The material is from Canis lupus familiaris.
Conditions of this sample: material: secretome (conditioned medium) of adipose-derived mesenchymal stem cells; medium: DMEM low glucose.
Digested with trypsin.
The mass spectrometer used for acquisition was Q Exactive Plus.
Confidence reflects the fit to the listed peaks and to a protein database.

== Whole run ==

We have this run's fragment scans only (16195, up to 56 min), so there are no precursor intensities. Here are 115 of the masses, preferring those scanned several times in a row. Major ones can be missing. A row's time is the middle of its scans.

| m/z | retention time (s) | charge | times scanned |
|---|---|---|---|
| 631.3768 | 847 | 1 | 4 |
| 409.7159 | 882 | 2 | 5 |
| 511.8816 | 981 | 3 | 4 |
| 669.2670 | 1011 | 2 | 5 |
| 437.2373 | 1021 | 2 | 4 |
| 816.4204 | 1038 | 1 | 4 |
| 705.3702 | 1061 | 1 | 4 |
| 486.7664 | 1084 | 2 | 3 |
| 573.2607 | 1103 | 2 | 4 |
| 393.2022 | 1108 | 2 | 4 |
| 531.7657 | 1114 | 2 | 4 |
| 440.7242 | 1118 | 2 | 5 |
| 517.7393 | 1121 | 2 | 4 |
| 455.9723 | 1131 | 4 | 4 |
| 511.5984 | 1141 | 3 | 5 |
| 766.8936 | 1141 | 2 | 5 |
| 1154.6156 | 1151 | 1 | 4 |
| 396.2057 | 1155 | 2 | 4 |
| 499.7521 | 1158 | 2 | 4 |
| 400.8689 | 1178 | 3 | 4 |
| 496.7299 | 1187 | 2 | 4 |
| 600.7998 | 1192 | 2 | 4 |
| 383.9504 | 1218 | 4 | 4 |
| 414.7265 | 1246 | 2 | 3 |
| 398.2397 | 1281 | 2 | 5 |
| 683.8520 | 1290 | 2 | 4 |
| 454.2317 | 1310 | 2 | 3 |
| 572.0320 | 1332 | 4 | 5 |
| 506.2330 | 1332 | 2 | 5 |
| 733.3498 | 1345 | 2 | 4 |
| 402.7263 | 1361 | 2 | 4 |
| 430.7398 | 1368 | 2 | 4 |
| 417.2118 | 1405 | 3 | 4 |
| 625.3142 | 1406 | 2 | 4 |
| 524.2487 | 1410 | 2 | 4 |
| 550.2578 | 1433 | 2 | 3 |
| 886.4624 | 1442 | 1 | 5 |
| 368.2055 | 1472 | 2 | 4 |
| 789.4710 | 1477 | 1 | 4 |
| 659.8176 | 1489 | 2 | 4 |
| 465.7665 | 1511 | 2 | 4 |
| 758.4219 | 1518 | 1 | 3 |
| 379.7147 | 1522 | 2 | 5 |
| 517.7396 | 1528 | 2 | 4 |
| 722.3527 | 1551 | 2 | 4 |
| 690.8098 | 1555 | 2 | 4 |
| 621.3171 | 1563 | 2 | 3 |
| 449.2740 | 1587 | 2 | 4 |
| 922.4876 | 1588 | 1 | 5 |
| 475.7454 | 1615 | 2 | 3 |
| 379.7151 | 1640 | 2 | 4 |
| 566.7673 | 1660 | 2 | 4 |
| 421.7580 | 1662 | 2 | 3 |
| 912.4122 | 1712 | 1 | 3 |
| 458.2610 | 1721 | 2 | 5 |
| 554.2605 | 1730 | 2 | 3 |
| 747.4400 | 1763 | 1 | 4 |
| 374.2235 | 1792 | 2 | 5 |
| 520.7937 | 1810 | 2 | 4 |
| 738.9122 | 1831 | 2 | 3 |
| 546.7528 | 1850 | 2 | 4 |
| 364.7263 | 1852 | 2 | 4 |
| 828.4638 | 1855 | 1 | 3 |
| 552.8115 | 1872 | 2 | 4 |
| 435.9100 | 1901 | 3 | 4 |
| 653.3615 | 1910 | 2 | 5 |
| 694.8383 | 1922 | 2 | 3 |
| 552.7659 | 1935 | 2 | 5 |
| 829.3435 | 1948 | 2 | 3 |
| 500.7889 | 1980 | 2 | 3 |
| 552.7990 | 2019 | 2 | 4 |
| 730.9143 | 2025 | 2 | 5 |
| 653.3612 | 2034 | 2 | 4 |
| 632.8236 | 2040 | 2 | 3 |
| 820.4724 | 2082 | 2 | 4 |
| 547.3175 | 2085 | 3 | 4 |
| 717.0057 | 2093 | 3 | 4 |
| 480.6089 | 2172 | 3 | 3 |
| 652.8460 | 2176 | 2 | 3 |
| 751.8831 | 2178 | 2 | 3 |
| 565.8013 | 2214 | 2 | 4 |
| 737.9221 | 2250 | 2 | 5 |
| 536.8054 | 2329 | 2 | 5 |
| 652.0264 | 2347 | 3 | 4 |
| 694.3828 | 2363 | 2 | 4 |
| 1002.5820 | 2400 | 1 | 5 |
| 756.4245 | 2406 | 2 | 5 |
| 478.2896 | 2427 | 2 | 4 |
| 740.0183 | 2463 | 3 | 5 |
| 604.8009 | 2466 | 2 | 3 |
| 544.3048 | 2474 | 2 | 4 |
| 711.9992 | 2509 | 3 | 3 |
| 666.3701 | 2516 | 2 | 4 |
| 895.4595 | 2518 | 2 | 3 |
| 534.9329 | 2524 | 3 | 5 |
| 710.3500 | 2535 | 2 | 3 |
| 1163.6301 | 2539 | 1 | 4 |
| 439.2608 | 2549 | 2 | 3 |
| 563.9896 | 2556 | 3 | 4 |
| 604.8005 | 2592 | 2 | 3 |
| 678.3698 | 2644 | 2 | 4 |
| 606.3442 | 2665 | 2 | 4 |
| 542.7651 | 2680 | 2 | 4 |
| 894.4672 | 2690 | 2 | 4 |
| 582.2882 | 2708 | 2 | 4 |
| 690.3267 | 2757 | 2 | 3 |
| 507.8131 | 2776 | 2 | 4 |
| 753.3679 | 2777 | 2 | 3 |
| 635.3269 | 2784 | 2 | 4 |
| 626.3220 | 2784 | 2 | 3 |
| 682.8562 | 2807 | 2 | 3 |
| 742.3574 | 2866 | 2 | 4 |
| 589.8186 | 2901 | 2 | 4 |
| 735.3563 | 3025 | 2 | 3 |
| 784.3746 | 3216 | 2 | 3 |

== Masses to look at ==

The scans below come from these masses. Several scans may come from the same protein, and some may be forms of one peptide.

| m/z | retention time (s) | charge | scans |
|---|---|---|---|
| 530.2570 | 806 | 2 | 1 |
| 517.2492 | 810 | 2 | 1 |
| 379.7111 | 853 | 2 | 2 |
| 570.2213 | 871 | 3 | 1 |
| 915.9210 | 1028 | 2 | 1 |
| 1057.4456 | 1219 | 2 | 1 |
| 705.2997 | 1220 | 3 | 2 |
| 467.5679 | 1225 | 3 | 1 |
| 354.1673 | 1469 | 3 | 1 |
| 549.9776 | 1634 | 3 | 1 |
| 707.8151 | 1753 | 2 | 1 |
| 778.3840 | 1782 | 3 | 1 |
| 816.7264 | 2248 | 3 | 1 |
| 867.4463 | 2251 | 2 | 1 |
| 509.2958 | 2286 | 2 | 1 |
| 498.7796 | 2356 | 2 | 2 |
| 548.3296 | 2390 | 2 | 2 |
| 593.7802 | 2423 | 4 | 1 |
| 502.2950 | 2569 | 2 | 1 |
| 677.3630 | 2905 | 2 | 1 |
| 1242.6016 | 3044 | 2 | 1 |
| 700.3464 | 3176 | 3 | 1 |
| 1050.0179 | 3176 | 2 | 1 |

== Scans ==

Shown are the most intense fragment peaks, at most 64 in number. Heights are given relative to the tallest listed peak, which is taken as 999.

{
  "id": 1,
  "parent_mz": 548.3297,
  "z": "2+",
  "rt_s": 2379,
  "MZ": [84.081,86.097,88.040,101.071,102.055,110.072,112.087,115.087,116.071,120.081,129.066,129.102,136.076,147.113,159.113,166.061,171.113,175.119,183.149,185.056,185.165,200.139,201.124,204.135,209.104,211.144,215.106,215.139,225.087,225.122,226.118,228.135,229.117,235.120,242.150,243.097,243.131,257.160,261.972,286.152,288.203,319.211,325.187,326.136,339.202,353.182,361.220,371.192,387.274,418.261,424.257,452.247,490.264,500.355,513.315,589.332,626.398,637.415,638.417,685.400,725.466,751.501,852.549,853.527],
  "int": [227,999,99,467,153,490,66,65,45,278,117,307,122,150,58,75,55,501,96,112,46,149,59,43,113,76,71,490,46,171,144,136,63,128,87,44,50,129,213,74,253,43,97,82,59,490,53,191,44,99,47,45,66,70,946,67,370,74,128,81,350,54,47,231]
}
Peaks accounted for: 175.12: y1 +R, 513.32: y4 +PLQ, 257.16: y4^2+, 626.40: y5 +I, 725.47: y6 +V, 853.53: y7 +Q, 243.13: b2 +EI, 371.19: b3 +Q, 286.15: y2-17, 225.12: b2-18, 353.18: b3-18, 452.25: b4-18, 102.06: a1, 215.14: a2, 183.15: internal IP-28, 200.14: internal QV-28, 211.14: internal IP, 228.14: internal QV, 242.15: internal IQ, 339.20: internal PLQ, 86.10: immonium L/I, 101.07: immonium Q, 112.09: immonium R-17
Sequence: EIQVIPLQR, 99%

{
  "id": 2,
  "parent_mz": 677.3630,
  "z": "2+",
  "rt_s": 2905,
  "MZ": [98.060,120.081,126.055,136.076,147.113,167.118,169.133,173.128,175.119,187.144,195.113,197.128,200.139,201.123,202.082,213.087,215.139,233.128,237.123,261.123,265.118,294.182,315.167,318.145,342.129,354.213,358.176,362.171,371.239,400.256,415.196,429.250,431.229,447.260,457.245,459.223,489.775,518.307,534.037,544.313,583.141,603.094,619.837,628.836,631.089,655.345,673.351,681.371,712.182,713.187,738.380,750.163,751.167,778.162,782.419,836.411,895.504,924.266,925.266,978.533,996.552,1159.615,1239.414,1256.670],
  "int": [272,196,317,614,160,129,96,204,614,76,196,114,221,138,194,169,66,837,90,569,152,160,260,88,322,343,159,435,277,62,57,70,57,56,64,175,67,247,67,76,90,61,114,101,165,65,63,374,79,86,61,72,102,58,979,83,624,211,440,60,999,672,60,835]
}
Peaks accounted for: 175.12: y1 +R, 371.24: y3 +PV, 518.31: y4 +F, 681.37: y5 +Y, 782.42: y6 +T, 895.50: y7 +I, 996.55: y8 +T, 1159.62: y9 +Y, 1256.67: y10 +P, 628.84: y10^2+, 195.11: b2 +PP, 358.18: b3 +Y, 459.22: b4 +T, 673.35: b6 +IT, 836.41: b7 +Y, 354.21: y3-17, 978.53: y8-18, 489.78: y8-18^2+, 619.84: y10-18^2+, 655.35: b6-18, 167.12: a2, 431.23: a4, 169.13: internal PV-28, 187.14: internal TI-28, 197.13: internal PV, 215.14: internal TI, 233.13: internal PY-28, 237.12: internal YT-28, 261.12: internal PY, 265.12: internal YT, 362.17: internal PYT, 120.08: immonium F, 136.08: immonium Y
Sequence: PPYTITYFPVR, 99%

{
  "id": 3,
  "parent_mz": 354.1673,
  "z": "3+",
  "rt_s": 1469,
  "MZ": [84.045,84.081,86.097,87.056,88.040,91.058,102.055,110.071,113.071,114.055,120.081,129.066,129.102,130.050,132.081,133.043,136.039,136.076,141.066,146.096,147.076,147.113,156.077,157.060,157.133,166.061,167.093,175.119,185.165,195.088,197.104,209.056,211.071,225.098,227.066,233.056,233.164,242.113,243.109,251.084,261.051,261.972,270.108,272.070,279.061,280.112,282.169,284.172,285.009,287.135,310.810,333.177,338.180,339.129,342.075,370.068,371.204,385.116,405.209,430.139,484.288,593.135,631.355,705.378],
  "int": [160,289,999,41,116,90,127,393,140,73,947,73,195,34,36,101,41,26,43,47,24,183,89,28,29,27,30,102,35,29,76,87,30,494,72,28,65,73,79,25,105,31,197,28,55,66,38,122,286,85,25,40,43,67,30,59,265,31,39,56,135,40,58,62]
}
Peaks accounted for: 147.11: y1 +K, 284.17: y2 +H, 371.20: y3 +S, 484.29: y4 +L, 631.36: y5 +F, 141.07: b1 +(+26.02)-N, 270.11: b2 +E, 430.14: b3 +C(+57.02), 129.10: y1-18, 113.07: a1, 242.11: a2, 197.10: internal SH-28, 225.10: internal SH, 338.18: internal LSH, 84.05: immonium E-18, 84.08: immonium K-17, 86.10: immonium L/I, 87.06: immonium N, 102.06: immonium E, 110.07: immonium H, 120.08: immonium F, 133.04: immonium C(cam)
Sequence: (+26.02)-NEC(+57.02)FLSHK, 90%

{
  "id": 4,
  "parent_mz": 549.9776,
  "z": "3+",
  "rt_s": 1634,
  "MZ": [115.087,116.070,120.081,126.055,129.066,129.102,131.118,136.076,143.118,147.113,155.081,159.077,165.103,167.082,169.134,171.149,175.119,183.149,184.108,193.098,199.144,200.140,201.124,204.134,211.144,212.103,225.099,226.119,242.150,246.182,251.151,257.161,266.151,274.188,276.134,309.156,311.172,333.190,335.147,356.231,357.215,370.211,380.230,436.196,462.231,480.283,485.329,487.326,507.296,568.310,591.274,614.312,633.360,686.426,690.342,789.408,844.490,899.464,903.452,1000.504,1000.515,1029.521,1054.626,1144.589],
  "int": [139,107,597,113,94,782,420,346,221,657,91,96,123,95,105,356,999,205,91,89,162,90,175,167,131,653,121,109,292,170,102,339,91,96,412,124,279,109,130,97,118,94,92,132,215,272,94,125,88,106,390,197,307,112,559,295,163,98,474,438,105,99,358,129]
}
Peaks accounted for: 147.11: y1 +K, 246.18: y2 +V, 487.33: y4 +IQ, 686.43: y6 +AQ, 844.49: y8 +SA, 1054.63: y10 +PL, 242.15: b2 +LQ, 370.21: b3 +Q, 129.10: y1-18, 356.23: y3-18, 357.22: y3-17, 1144.59: b11-17
Sequence: LQQSHPLSAAQIQVK, 99%

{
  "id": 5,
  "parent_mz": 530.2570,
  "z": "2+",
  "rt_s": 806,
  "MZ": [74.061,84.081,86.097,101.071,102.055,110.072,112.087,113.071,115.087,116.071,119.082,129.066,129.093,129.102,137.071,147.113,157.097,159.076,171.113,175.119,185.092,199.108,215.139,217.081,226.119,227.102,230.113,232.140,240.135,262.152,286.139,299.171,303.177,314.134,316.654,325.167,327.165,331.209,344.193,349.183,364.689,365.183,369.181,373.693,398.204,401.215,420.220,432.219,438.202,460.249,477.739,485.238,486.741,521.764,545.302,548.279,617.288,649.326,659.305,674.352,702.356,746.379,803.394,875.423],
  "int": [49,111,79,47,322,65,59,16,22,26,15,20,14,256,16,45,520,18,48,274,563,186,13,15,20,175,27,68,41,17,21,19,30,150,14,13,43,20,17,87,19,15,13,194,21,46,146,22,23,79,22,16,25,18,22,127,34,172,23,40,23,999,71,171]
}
Peaks accounted for: 175.12: y1 +R, 262.15: y2 +S, 349.18: y3 +S, 420.22: y4 +A, 548.28: y5 +Q, 649.33: y6 +T, 325.17: y6^2+, 746.38: y7 +P, 373.69: y7^2+, 875.42: y8 +E, 486.74: y9^2+ +P, 185.09: b2 +SP, 314.13: b3 +E, 316.65: y6-17^2+, 364.69: y7-18^2+, 365.18: y7-17^2+, 477.74: y9-18^2+, 157.10: a2, 286.14: a3, 159.08: internal AS, 171.11: internal PT-28, 199.11: internal PT, 227.10: internal PE, 230.11: internal TQ, 327.17: internal PTQ, 398.20: internal PTQA, 485.24: internal PTQAS, 74.06: immonium T, 101.07: immonium Q, 102.06: immonium E, 112.09: immonium R-17
Sequence: SPEPTQASSR, 99%

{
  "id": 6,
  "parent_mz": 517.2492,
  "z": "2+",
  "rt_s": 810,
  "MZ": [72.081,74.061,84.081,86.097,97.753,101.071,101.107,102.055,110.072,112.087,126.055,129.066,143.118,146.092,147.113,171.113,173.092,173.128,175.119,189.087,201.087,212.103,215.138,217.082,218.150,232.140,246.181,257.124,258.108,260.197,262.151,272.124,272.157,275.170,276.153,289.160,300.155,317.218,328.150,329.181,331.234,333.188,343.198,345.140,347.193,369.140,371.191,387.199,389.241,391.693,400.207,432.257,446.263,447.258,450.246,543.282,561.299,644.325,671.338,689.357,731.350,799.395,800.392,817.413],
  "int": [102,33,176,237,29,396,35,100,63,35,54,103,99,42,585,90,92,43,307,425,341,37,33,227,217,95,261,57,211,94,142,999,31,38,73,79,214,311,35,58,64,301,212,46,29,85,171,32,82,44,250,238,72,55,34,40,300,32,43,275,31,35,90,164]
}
Peaks accounted for: 175.12: y1 +R, 262.15: y2 +S, 333.19: y3 +A, 432.26: y4 +V, 561.30: y5 +E, 689.36: y6 +Q, 817.41: y7 +Q, 217.08: b2 +SE, 345.14: b3 +Q, 800.39: y7-17, 400.21: y7-18^2+, 189.09: a2, 300.16: internal EVA, 72.08: immonium V, 101.07: immonium Q, 102.06: immonium E, 112.09: immonium R-17
Sequence: SEQQEVASR, 99%

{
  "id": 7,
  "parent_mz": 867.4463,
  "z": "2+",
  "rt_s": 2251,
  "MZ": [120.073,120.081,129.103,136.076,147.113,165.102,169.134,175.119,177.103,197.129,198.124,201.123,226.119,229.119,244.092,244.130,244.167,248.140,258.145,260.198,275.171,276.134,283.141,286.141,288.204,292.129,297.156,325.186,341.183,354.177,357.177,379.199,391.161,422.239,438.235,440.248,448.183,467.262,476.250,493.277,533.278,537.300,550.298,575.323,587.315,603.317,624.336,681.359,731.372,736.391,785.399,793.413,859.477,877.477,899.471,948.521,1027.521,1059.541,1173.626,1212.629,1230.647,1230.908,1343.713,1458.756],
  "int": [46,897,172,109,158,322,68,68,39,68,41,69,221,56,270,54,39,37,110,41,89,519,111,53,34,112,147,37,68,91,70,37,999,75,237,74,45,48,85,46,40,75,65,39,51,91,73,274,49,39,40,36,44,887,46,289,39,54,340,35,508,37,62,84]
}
Peaks accounted for: 147.11: y1 +K, 275.17: y2 +Q, 438.24: y3 +Y, 537.30: y4 +V, 624.34: y5 +S, 681.36: y6 +G, 877.48: y8 +PV, 948.52: y9 +A, 1173.63: y11 +PQ, 587.32: y11^2+, 1230.65: y12 +G, 1458.76: y14 +DI, 276.13: b2 +FQ, 391.16: b3 +D, 129.10: y1-18, 258.15: y2-17, 1059.54: y10-17, 1212.63: y12-18, 785.40: y15-17^2+, 248.14: a2, 169.13: internal PV-28, 197.13: internal PV, 198.12: internal PQ-28, 201.12: internal DI-28, 226.12: internal PQ, 229.12: internal DI, 244.09: internal QD, 244.13: internal VGS, 283.14: internal GPQ, 286.14: internal DIG, 292.13: internal YQ, 297.16: internal PQA, 325.19: internal APVG, 341.18: internal PVGS, 354.18: internal GPQA, 357.18: internal QDI, 440.25: internal PVGSV, 493.28: internal PQAPV, 550.30: internal PQAPVG, 603.32: internal PVGSVY, 120.08: immonium F, 136.08: immonium Y
Sequence: FQDIGPQAPVGSVYQK, 99%

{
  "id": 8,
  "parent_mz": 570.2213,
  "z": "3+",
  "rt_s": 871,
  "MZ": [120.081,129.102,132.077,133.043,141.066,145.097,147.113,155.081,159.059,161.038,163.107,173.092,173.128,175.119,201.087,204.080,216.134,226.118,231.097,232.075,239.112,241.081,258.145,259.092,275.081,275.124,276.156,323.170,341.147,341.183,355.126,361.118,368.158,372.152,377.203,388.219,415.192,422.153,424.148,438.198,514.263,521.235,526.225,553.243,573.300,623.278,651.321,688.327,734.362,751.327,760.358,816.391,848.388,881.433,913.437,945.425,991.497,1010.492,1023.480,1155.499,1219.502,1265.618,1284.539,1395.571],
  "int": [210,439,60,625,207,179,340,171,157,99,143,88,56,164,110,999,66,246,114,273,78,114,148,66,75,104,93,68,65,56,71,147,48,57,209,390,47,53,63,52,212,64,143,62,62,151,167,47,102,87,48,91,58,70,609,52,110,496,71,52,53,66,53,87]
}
Peaks accounted for: 147.11: y1 +K, 276.16: y2 +E, 377.20: y3 +T, 514.26: y4 +H, 651.32: y5 +H, 945.43: y7 +FM(+15.99), 1219.50: y9 +NC(+57.02), 232.08: b2 +C(+57.02)A, 361.12: b3 +E, 129.10: y1-18, 258.15: y2-18, 734.36: y6-64, 881.43: y7-64, 1155.50: y9-64, 1284.54: y10-64, 133.04: a1, 204.08: a2, 368.16: internal HTE, 422.15: internal NC(+57.02)F, 120.08: immonium F
Sequence: C(+57.02)AEENC(+57.02)FM(+15.99)HHTEK, 99%

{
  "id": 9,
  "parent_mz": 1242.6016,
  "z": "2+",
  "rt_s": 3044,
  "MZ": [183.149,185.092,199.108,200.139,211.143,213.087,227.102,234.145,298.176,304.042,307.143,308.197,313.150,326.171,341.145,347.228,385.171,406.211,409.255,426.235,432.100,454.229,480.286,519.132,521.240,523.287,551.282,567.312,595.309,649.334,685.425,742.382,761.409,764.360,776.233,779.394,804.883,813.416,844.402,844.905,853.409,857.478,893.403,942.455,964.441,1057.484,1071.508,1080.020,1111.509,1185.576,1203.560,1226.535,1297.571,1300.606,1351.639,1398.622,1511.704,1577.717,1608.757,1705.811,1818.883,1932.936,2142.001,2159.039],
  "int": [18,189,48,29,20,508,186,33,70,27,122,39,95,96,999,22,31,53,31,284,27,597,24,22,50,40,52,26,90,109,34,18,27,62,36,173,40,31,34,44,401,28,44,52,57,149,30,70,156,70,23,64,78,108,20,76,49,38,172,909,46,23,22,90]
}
Peaks accounted for: 307.14: y2 +C(+57.02)K, 406.21: y3 +V, 521.24: y4 +D, 649.33: y5 +K, 764.36: y6 +D, 893.40: y7 +E, 964.44: y8 +A, 1111.51: y9 +F, 1226.54: y10 +D, 1297.57: y11 +A, 1398.62: y12 +T, 1511.70: y13 +L, 1608.76: y14 +P, 804.88: y14^2+, 1705.81: y15 +P, 853.41: y15^2+, 1818.88: y16 +L, 1932.94: y17 +N, 2159.04: y19 +PE, 1080.02: y19^2+, 213.09: b2 +(+26.02)-DA, 326.17: b3 +I, 779.39: b7, 844.40: y15-18^2+, 2142.00: y19-17, 1071.51: y19-17^2+, 185.09: a2, 298.18: a3, 183.15: internal IP-28, 199.11: internal PE-28, 211.14: internal IP, 227.10: internal PE, 308.20: internal LPP, 341.15: internal PEN, 454.23: internal IPEN, 551.28: internal PENLP, 595.31: internal PPLTAD, 844.91: y15-18^2+ iso1
Sequence: (+26.02)-DAIPENLPPLTADFAEDKDVC(+57.02)K, 85% or something unlisted, 15%

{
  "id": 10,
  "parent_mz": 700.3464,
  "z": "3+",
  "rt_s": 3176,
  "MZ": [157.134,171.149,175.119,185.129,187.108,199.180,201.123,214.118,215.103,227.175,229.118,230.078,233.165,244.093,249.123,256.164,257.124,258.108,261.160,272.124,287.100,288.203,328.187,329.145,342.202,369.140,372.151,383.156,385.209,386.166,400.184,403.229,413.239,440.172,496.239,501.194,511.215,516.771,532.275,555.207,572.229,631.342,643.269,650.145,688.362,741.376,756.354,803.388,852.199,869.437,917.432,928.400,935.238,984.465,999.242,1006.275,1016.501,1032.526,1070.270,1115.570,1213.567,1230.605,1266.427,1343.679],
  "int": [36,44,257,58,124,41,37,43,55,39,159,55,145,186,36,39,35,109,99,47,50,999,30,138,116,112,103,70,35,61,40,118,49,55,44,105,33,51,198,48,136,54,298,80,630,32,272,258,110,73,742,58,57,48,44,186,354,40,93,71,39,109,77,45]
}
Peaks accounted for: 175.12: y1 +R, 288.20: y2 +L, 403.23: y3 +D, 532.28: y4 +E, 631.34: y5 +V, 688.36: y6 +G, 803.39: y7 +D, 917.43: y8 +N, 1016.50: y9 +V, 1115.57: y10 +V, 1230.61: y11 +D, 1343.68: y12 +L, 244.09: b2 +DQ, 372.15: b3 +Q, 501.19: b4 +E, 572.23: b5 +A, 643.27: b6 +A, 756.35: b7 +L, 869.44: b8 +L, 984.47: b9 +D, 1213.57: y11-17, 555.21: b5-17, 157.13: internal AL-28, 185.13: internal AL, 187.11: internal DV-28, 199.18: internal LL-28, 201.12: internal LD-28, 214.12: internal VN, 215.10: internal DV, 227.18: internal LL, 229.12: internal LD, 230.08: internal ND, 256.16: internal AAL, 257.12: internal QQ, 258.11: internal QE, 272.12: internal EAA, 287.10: internal NDG, 328.19: internal LDV, 329.15: internal QEA, 342.20: internal LLD, 385.21: internal EAAL, 386.17: internal QQE, 400.18: internal QEAA, 413.24: internal ALLD
Sequence: DQQEAALLDVVNDGVEDLR, 99%

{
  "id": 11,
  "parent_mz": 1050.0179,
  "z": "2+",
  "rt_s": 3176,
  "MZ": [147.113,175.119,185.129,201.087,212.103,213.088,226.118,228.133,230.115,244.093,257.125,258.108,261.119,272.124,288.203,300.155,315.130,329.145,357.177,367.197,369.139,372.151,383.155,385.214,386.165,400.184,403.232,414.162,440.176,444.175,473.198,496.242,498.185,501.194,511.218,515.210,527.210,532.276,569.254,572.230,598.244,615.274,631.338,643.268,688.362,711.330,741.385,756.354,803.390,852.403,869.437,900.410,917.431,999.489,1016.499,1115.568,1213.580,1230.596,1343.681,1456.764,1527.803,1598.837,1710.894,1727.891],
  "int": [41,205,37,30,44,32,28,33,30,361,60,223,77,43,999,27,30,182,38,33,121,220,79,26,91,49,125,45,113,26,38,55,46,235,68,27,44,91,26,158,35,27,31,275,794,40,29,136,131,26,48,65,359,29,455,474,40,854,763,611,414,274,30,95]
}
Same neutral mass as scan 10, at another charge and at about the same time. The peaks in common include scan 10's y5, y6, y7, y8, y9, y10, y11 and y12.
Peaks accounted for: 175.12: y1 +R, 288.20: y2 +L, 403.23: y3 +D, 532.28: y4 +E, 631.34: y5 +V, 688.36: y6 +G, 803.39: y7 +D, 917.43: y8 +N, 1016.50: y9 +V, 1115.57: y10 +V, 1230.60: y11 +D, 1343.68: y12 +L, 1456.76: y13 +L, 1527.80: y14 +A, 1598.84: y15 +A, 1727.89: y16 +E, 244.09: b2 +DQ, 372.15: b3 +Q, 501.19: b4 +E, 572.23: b5 +A, 643.27: b6 +A, 756.35: b7 +L, 869.44: b8 +L, 900.41: y8-17, 1213.58: y11-17, 852.40: b8-17, 473.20: a4, 615.27: a6, 185.13: internal AL, 201.09: internal EA, 230.12: internal QE-28, 257.13: internal QQ, 258.11: internal QE, 272.12: internal EAA, 329.15: internal QEA, 386.17: internal QQE, 400.18: internal QEAA
Sequence: DQQEAALLDVVNDGVEDLR, 99%

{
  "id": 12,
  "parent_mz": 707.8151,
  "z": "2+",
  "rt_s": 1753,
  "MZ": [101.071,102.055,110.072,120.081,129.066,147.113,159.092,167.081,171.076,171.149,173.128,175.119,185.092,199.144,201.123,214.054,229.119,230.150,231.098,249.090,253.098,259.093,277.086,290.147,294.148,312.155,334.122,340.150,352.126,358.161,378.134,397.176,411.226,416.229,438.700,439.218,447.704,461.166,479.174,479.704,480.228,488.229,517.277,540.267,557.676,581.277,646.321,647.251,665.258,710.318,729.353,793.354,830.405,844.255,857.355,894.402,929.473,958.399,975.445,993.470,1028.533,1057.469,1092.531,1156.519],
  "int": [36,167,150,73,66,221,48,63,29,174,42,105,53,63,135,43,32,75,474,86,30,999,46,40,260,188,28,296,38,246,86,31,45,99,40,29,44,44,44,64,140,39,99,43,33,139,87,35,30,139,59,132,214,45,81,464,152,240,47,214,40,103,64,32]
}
Peaks accounted for: 147.11: y1 +K, 294.15: y2 +M(+15.99), 480.23: y3 +W, 581.28: y4 +T, 710.32: y5 +E, 857.36: y6 +M(+15.99), 958.40: y7 +T, 479.70: y7^2+, 1057.47: y8 +V, 259.09: b2 +EE, 358.16: b3 +V, 230.15: y2-64, 416.23: y3-64, 517.28: y4-64, 646.32: y5-64, 793.35: y6-64, 894.40: y7-64, 447.70: y7-64^2+, 993.47: y8-64, 340.15: b3-18, 439.22: b4-18, 540.27: b5-18, 102.06: a1, 231.10: a2, 171.15: internal VV-28, 173.13: internal VT-28, 199.14: internal VV, 201.12: internal VT, 229.12: internal EV, 249.09: internal TM(+15.99), 277.09: internal M(+15.99)E, 334.12: internal WM(+15.99), 378.13: internal TM(+15.99)E, 159.09: immonium W
Sequence: EEVVTM(+15.99)ETWM(+15.99)K, 99%

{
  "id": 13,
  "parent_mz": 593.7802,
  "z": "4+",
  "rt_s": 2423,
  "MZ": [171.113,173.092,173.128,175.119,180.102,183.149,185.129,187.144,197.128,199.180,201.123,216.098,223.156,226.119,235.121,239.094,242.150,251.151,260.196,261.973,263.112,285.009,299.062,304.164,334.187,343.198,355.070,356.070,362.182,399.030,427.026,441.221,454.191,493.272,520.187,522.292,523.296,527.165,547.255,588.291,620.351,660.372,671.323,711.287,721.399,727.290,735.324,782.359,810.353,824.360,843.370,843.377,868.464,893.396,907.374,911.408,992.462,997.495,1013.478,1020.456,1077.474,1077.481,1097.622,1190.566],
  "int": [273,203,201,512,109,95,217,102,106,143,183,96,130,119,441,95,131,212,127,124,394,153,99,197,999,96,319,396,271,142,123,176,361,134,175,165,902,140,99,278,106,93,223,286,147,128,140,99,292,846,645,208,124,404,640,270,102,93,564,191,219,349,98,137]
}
Peaks accounted for: 175.12: y1 +R, 304.16: y2 +E, 441.22: y3 +H, 588.29: y4 +F, 735.32: y5 +M(+15.99), 907.37: y7 +GD, 454.19: y7^2+, 1020.46: y8 +I, 1077.48: y9 +G, 1190.57: y10 +I, 185.13: b2 +AL, 711.29: b6, 810.35: b7 +V, 911.41: b8 +T, 671.32: y5-64, 843.38: y7-64, 1013.48: y9-64, 893.40: b8-18, 992.46: b9-18, 547.26: b10-18^2+, 782.36: a7, 242.15: internal AIG, 343.20: internal TAIG, 527.17: internal C(+57.02)NHD
Sequence: ALC(+57.02)NHDVTVTAIGIGDM(+15.99)FHER, 90%

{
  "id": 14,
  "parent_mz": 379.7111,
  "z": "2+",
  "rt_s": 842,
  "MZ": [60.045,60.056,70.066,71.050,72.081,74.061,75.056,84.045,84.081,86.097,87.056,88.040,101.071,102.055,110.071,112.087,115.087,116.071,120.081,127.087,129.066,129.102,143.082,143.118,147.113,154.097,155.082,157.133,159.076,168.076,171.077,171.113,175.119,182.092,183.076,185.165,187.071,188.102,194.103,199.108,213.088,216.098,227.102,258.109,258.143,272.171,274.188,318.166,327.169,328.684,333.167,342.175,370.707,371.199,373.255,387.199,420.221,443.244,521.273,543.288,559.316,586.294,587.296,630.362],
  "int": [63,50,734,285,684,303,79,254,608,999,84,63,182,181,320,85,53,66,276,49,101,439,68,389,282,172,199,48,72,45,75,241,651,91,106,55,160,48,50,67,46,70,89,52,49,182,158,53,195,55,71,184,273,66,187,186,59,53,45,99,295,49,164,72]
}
Peaks accounted for: 175.12: y1 +R, 274.19: y2 +V, 373.26: y3 +V, 559.32: y5 +GE, 630.36: y6 +A, 182.09: b2-18, 183.08: b2-17, 101.07: a1, 370.71: precursor-18^2+, 371.20: precursor-17^2+, 258.11: internal AGE, 72.08: immonium V, 84.05: immonium E-18, 102.06: immonium E, 112.09: immonium R-17
Sequence: QAGEVVR, 80% or something unlisted, 20%

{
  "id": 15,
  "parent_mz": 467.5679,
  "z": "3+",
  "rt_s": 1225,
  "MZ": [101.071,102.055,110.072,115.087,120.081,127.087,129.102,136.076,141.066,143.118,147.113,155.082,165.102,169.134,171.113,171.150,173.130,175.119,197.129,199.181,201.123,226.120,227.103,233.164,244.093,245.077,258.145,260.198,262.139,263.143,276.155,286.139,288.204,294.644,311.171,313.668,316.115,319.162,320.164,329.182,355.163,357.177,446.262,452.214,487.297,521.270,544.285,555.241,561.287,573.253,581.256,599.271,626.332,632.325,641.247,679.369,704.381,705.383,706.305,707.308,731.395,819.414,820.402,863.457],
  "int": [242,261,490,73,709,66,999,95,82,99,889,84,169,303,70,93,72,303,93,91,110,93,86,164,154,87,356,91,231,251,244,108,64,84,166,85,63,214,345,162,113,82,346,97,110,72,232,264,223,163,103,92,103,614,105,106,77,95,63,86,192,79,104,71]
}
Peaks accounted for: 147.11: y1 +K, 276.16: y2 +E, 446.26: y4 +GL, 561.29: y5 +D, 632.33: y6 +A, 731.40: y7 +V, 258.15: b2 +EK, 573.25: b5 +DEA, 129.10: y1-18, 355.16: b3-18, 555.24: b5-18, 102.06: a1, 244.09: internal ADG, 286.14: internal VAD, 316.12: internal DEA, 357.18: internal ADGL
Sequence: EKDEAPVADGLEK, 99%

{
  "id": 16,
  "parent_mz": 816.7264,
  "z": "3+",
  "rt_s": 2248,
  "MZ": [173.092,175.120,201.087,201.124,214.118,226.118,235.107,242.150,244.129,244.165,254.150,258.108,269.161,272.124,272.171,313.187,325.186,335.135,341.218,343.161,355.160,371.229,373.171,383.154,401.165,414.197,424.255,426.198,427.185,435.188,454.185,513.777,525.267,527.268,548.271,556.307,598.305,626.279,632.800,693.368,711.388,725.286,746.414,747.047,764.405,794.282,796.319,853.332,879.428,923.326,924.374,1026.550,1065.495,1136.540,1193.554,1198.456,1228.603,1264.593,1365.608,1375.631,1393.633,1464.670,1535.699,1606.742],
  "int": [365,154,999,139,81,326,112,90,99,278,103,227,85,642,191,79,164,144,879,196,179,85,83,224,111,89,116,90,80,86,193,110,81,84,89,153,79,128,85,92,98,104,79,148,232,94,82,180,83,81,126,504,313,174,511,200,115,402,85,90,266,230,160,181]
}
Peaks accounted for: 244.17: y2 +PK, 341.22: y3 +P, 556.31: y5 +SQ, 693.37: y6 +H, 764.41: y7 +A, 879.43: y8 +D, 1065.50: y10 +GE, 1136.54: y11 +A, 1193.55: y12 +G, 1264.59: y13 +A, 632.80: y13^2+, 1393.63: y14 +E, 1464.67: y15 +A, 1535.70: y16 +A, 1606.74: y17 +A, 201.09: b2 +EA, 272.12: b3 +A, 401.17: b4 +E, 1375.63: y14-18, 383.15: b4-18, 626.28: b7-18, 173.09: a2, 244.13: a3, 373.17: a4, 201.12: internal TV, 214.12: internal AAA, 226.12: internal QP, 242.15: internal VAA, 258.11: internal EAG, 313.19: internal VAAA, 343.16: internal AAEA, 371.23: internal ATVV
Sequence: EAAEAATVVAAAEAGAGEDAHSQPPK, 99%

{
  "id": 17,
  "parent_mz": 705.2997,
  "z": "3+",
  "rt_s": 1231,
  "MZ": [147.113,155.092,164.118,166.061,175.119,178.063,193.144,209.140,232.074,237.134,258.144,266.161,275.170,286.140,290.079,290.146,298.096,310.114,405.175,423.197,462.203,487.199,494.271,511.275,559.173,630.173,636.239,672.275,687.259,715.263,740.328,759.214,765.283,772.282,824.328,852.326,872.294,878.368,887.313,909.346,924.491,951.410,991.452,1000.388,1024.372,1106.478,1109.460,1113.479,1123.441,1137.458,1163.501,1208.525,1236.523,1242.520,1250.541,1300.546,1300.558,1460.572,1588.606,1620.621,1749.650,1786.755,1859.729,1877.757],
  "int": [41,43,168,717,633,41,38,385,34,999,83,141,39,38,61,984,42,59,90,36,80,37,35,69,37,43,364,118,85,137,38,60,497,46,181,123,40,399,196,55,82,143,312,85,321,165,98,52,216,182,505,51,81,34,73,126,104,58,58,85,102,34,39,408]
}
Peaks accounted for: 175.12: y1 +R, 290.15: y2 +D, 405.18: y3 +D, 636.24: y5 +C(+57.02)A, 765.28: y6 +E, 878.37: y7 +L, 991.45: y8 +L, 1106.48: y9 +D, 1163.50: y10 +G, 1300.56: y11 +H, 1620.62: y13 +C(+57.02)C(+57.02), 1749.65: y14 +E, 1877.76: y15 +K, 672.28: y16^3+ +H, 237.13: b2 +VH, 494.27: b4 +KE, 1123.44: b9, 1236.52: b10 +L, 310.11: y5-17^2+, 209.14: a2, 1208.53: a10, 232.07: internal C(+57.02)A, 258.14: internal KE, 266.16: internal HK, 286.14: internal GDL, 290.08: internal EC(+57.02), 298.10: internal C(+57.02)H, 423.20: internal HGDL
Sequence: VHKEC(+57.02)C(+57.02)HGDLLEC(+57.02)ADDR, 99%

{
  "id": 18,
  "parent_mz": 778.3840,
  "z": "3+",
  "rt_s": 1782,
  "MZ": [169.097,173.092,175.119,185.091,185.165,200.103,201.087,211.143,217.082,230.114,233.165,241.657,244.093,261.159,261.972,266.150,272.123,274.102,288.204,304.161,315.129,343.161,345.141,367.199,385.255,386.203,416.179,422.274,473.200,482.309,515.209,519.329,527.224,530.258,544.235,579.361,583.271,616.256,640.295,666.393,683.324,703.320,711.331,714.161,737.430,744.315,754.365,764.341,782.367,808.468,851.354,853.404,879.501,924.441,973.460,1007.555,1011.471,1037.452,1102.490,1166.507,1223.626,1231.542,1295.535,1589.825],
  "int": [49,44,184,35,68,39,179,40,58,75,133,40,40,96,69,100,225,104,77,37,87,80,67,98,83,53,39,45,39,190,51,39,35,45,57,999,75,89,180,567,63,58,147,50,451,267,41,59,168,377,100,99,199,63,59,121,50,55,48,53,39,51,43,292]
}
Peaks accounted for: 175.12: y1 +R, 288.20: y2 +L, 385.26: y3 +P, 482.31: y4 +P, 241.66: y4^2+, 579.36: y5 +P, 666.39: y6 +S, 737.43: y7 +A, 808.47: y8 +A, 879.50: y9 +A, 1007.56: y11 +GA, 1223.63: y13 +SE, 1589.83: y17, 201.09: b2 +AE, 272.12: b3 +A, 343.16: b4 +A, 515.21: b6 +GD, 616.26: b7 +T, 744.32: b8 +Q, 173.09: a2, 169.10: internal PA, 185.09: internal SP, 200.10: internal AAG, 211.14: internal PL, 217.08: internal DT, 230.11: internal TQ, 244.09: internal AGD, 266.15: internal PPA, 274.10: internal GDT, 315.13: internal AAGD, 345.14: internal DTQ, 367.20: internal PPAT, 583.27: internal PPATSE
Sequence: AEAAGDTQPPATSEGAAAASPPPLR, 99%
Another precursor seems to contribute: FLEESVSM(+15.99)SPEER/2 at m/z 778.35, with 261.16: b2, 304.16: y2, 530.26: y4, 851.35: y7, 1037.45: y9, 1295.54: y11

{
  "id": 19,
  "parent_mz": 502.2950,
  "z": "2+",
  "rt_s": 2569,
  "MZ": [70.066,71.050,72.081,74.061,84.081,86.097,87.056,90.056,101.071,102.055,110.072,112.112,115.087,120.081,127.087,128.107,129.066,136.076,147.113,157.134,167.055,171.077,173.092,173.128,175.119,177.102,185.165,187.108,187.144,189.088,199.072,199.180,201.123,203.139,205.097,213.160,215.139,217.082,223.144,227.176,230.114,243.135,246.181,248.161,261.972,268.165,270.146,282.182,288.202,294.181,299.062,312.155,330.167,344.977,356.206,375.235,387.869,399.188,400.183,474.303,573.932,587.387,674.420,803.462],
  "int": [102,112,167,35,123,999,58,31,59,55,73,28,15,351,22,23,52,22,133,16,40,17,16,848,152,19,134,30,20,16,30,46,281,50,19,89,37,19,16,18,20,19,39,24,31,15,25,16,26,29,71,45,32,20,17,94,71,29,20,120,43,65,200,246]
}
Peaks accounted for: 175.12: y1 +R, 288.20: y2 +I, 375.24: y3 +S, 474.30: y4 +V, 587.39: y5 +I, 674.42: y6 +S, 803.46: y7 +E, 201.12: b2 +SL, 330.17: b3 +E, 312.16: b3-18, 399.19: b4-18, 173.13: a2, 185.17: internal IV-28, 187.11: internal VS, 189.09: internal ES-28, 199.07: internal ES-18, 213.16: internal IV, 215.14: internal LE-28, 217.08: internal ES, 243.14: internal LE, 72.08: immonium V, 86.10: immonium L/I, 102.06: immonium E
Sequence: SLESIVSIR, 99%

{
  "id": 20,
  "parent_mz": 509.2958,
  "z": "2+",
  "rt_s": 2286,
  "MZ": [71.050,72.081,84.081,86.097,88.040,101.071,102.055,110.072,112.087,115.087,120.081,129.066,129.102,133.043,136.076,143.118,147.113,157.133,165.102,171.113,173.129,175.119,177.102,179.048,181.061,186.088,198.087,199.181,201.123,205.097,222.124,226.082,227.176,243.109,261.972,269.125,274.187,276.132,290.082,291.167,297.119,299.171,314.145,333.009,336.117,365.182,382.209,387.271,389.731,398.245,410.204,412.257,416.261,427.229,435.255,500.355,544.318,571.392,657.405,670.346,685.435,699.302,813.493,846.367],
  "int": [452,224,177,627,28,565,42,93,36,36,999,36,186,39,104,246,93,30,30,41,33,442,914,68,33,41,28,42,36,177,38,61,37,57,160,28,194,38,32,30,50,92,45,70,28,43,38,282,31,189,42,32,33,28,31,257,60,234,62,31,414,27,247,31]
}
Peaks accounted for: 175.12: y1 +R, 274.19: y2 +V, 387.27: y3 +L, 500.36: y4 +L, 571.39: y5 +A, 685.44: y6 +N, 813.49: y7 +Q, 205.10: b2 +GF, 177.10: a2, 186.09: internal NA, 199.18: internal LL-28, 227.18: internal LL, 243.11: internal QN, 276.13: internal FQ, 299.17: internal NAL, 314.15: internal QNA, 412.26: internal NALL, 427.23: internal QNAL, 72.08: immonium V, 86.10: immonium L/I, 101.07: immonium Q, 112.09: immonium R-17, 120.08: immonium F
Sequence: GFQNALLVR, 50% or GFQNALIVR, 50%

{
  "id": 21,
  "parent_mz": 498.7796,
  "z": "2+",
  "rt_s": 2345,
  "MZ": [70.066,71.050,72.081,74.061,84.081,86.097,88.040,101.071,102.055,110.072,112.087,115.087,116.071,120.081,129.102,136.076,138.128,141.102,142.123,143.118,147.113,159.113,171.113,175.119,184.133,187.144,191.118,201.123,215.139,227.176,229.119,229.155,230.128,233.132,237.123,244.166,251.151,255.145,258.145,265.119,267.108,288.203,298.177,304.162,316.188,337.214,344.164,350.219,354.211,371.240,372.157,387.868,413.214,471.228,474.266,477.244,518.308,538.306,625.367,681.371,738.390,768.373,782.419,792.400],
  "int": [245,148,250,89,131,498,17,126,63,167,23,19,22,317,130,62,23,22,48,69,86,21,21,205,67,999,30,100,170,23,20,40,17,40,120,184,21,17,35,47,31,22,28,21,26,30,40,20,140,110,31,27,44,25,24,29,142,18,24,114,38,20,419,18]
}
Compared with scan 2, the neutral mass is about 357.17 Da lighter. The peaks in common include scan 2's y1, y3, y4, y5 and y6. Shifted by that mass: scan 2's b6 to 316.19 (b3 here).
Peaks accounted for: 175.12: y1 +R, 371.24: y3 +PV, 518.31: y4 +F, 681.37: y5 +Y, 782.42: y6 +T, 215.14: b2 +TI, 316.19: b3 +T, 354.21: y3-17, 298.18: b3-18, 74.06: a1, 187.14: a2, 237.12: internal TY-28, 265.12: internal TY, 70.07: immonium P, 72.08: immonium V, 86.10: immonium L/I, 112.09: immonium R-17, 120.08: immonium F, 136.08: immonium Y
Sequence: TITYFPVR, 98%

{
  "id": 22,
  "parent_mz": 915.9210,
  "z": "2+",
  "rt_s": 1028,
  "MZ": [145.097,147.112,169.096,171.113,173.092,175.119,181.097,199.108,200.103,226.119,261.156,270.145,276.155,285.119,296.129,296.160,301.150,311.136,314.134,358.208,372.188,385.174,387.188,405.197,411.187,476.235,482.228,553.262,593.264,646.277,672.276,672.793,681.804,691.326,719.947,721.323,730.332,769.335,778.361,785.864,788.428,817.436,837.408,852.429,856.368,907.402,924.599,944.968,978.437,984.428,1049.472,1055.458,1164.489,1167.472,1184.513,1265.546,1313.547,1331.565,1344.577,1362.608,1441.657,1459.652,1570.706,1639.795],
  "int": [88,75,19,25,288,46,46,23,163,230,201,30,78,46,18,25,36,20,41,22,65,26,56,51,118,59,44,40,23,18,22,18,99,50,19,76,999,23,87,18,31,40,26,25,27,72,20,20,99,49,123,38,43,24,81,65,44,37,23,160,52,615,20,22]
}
Peaks accounted for: 147.11: y1 +K, 276.16: y2 +E, 405.20: y3 +E, 476.24: y4 +A, 691.33: y6 +SQ, 778.36: y7 +S, 907.40: y8 +E, 978.44: y9 +A, 1049.47: y10 +A, 1265.55: y12 +TD, 1362.61: y13 +P, 681.80: y13^2+, 1459.65: y14 +P, 730.33: y14^2+, 173.09: b2 +AT, 372.19: b4 +AQ, 387.19: y3-18, 672.79: y13-18^2+, 1441.66: y14-18, 721.32: y14-18^2+, 226.12: b3-18, 145.10: a2, 171.11: internal PT-28, 181.10: internal PT-18, 199.11: internal PT, 200.10: internal AQ, 296.16: internal PPT, 301.15: internal TAQ, 314.13: internal PTD, 385.17: internal PTDA, 411.19: internal PPTD, 482.23: internal PPTDA, 553.26: internal PPTDAA
Sequence: ATAQPPTDAAESSQAEEK, 99%

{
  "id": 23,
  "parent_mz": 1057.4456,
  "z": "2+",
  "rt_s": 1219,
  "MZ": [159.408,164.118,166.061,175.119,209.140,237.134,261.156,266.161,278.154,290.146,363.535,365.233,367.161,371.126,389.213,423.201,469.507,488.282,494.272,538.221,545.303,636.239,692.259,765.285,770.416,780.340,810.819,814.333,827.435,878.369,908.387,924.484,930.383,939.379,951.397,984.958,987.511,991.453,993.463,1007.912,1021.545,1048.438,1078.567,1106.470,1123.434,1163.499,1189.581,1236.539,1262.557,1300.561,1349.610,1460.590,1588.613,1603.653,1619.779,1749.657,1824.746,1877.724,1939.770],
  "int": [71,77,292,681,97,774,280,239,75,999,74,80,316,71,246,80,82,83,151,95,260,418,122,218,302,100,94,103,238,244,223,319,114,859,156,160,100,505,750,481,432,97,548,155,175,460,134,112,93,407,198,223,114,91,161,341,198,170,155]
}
The same neutral mass as scan 17, at another charge and at about the same time. The peaks in common include that scan's y5, y6, y7, y8, y9, y10, y11 and y14.
Peaks accounted for: 175.12: y1 +R, 290.15: y2 +D, 636.24: y5 +C(+57.02)AD, 765.29: y6 +E, 878.37: y7 +L, 991.45: y8 +L, 1106.47: y9 +D, 1163.50: y10 +G, 1300.56: y11 +H, 1460.59: y12 +C(+57.02), 810.82: y13^2+ +C(+57.02), 1749.66: y14 +E, 939.38: y15^2+ +K, 1007.91: y16^2+ +H, 237.13: b2 +VH, 365.23: b3 +K, 494.27: b4 +E, 814.33: b6 +C(+57.02)C(+57.02), 951.40: b7 +H, 1123.43: b9 +GD, 1349.61: b11 +LL, 1824.75: b15, 1939.77: b16 +D, 930.38: y15-18^2+, 209.14: a2, 1048.44: precursor-18^2+, 266.16: internal HK, 423.20: internal HGDL
Sequence: VHKEC(+57.02)C(+57.02)HGDLLEC(+57.02)ADDR, 99%

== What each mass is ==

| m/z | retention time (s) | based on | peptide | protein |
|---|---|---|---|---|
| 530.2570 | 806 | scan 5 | SPEPTQASSR | Drebrin like (A0A8C0TRT8) |
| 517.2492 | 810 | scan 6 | SEQQEVASR | Drebrin like (A0A8C0TRT8) |
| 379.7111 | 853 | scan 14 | QAGEVVR (uncertain) | Inositol monophosphatase 1 (A0A8C0TBI6), if the peptide is right |
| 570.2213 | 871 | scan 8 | C(+57.02)AEENC(+57.02)FM(+15.99)HHTEK | C3 of Bos taurus, a contaminant |
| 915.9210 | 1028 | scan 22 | ATAQPPTDAAESSQAEEK | GAP43 |
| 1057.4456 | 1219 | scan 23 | VHKEC(+57.02)C(+57.02)HGDLLEC(+57.02)ADDR | ALB of Bos taurus, a contaminant |
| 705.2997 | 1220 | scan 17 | VHKEC(+57.02)C(+57.02)HGDLLEC(+57.02)ADDR | ALB of Bos taurus, a contaminant |
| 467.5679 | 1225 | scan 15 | EKDEAPVADGLEK | GAP43 |
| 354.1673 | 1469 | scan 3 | (+26.02)-NEC(+57.02)FLSHK | ALB of Bos taurus, a contaminant |
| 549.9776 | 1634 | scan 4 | LQQSHPLSAAQIQVK | SPTAN1 |
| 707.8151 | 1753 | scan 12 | EEVVTM(+15.99)ETWM(+15.99)K | Glutathione S-transferase (A0A8C0NVB3) |
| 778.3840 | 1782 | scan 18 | AEAAGDTQPPATSEGAAAASPPPLR | VAT1 |
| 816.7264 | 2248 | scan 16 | EAAEAATVVAAAEAGAGEDAHSQPPK | VAT1 |
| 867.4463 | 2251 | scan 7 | FQDIGPQAPVGSVYQK | Drebrin like (A0A8C0TRT8) |
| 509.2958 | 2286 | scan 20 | GFQNALLVR (I or L uncertain) | ALB of Bos taurus, a contaminant |
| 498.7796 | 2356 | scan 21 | TITYFPVR | Glutathione S-transferase (A0A8C0NVB3) |
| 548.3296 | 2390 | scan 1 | EIQVIPLQR | Inositol monophosphatase 1 (A0A8C0TBI6) |
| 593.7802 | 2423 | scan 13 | ALC(+57.02)NHDVTVTAIGIGDM(+15.99)FHER | COL6A2 |
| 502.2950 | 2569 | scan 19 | SLESIVSIR | COL6A2 |
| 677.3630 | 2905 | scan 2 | PPYTITYFPVR | Glutathione S-transferase (A0A8C0NVB3) |
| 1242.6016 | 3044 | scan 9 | (+26.02)-DAIPENLPPLTADFAEDKDVC(+57.02)K | ALB of Bos taurus, a contaminant |
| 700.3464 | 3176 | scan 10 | DQQEAALLDVVNDGVEDLR | Glutathione S-transferase (A0A8C0NVB3) |
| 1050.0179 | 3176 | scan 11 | DQQEAALLDVVNDGVEDLR | Glutathione S-transferase (A0A8C0NVB3) |

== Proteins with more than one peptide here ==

- Scans 2, 10, 11, 12 and 21: 4 peptides of Glutathione S-transferase (A0A8C0NVB3). These scans cover residues 23-33, 52-62 and 104-122 of its 234 residues.
- Scans 3, 9, 17, 20 and 23: 4 peptides of Albumin (ALB, P02769, Bos taurus), a common contaminant. These scans cover residues 123-130, 264-280, 319-340 and 425-433 of its 607 residues.
- Scans 5, 6 and 7: 3 peptides of Drebrin like (A0A8C0TRT8). These scans cover residues 195-210, 282-290 and 344-353 of its 472 residues.
- Scans 13 and 19: 2 peptides of Collagen alpha-2(VI) chain (COL6A2, A0A8C0T5Q7). These scans cover residues 129-137 and 753-773 of its 1026 residues.
- Scans 15 and 22: 2 peptides of Neuromodulin (GAP43, A0A8P0SFM9). These scans cover residues 116-128 and 244-261 of its 331 residues.
- Scans 16 and 18: 2 peptides of Synaptic vesicle membrane protein VAT-1 homolog (VAT1, A0A8C0LX65). These scans cover residues 6-56 of its 400 residues.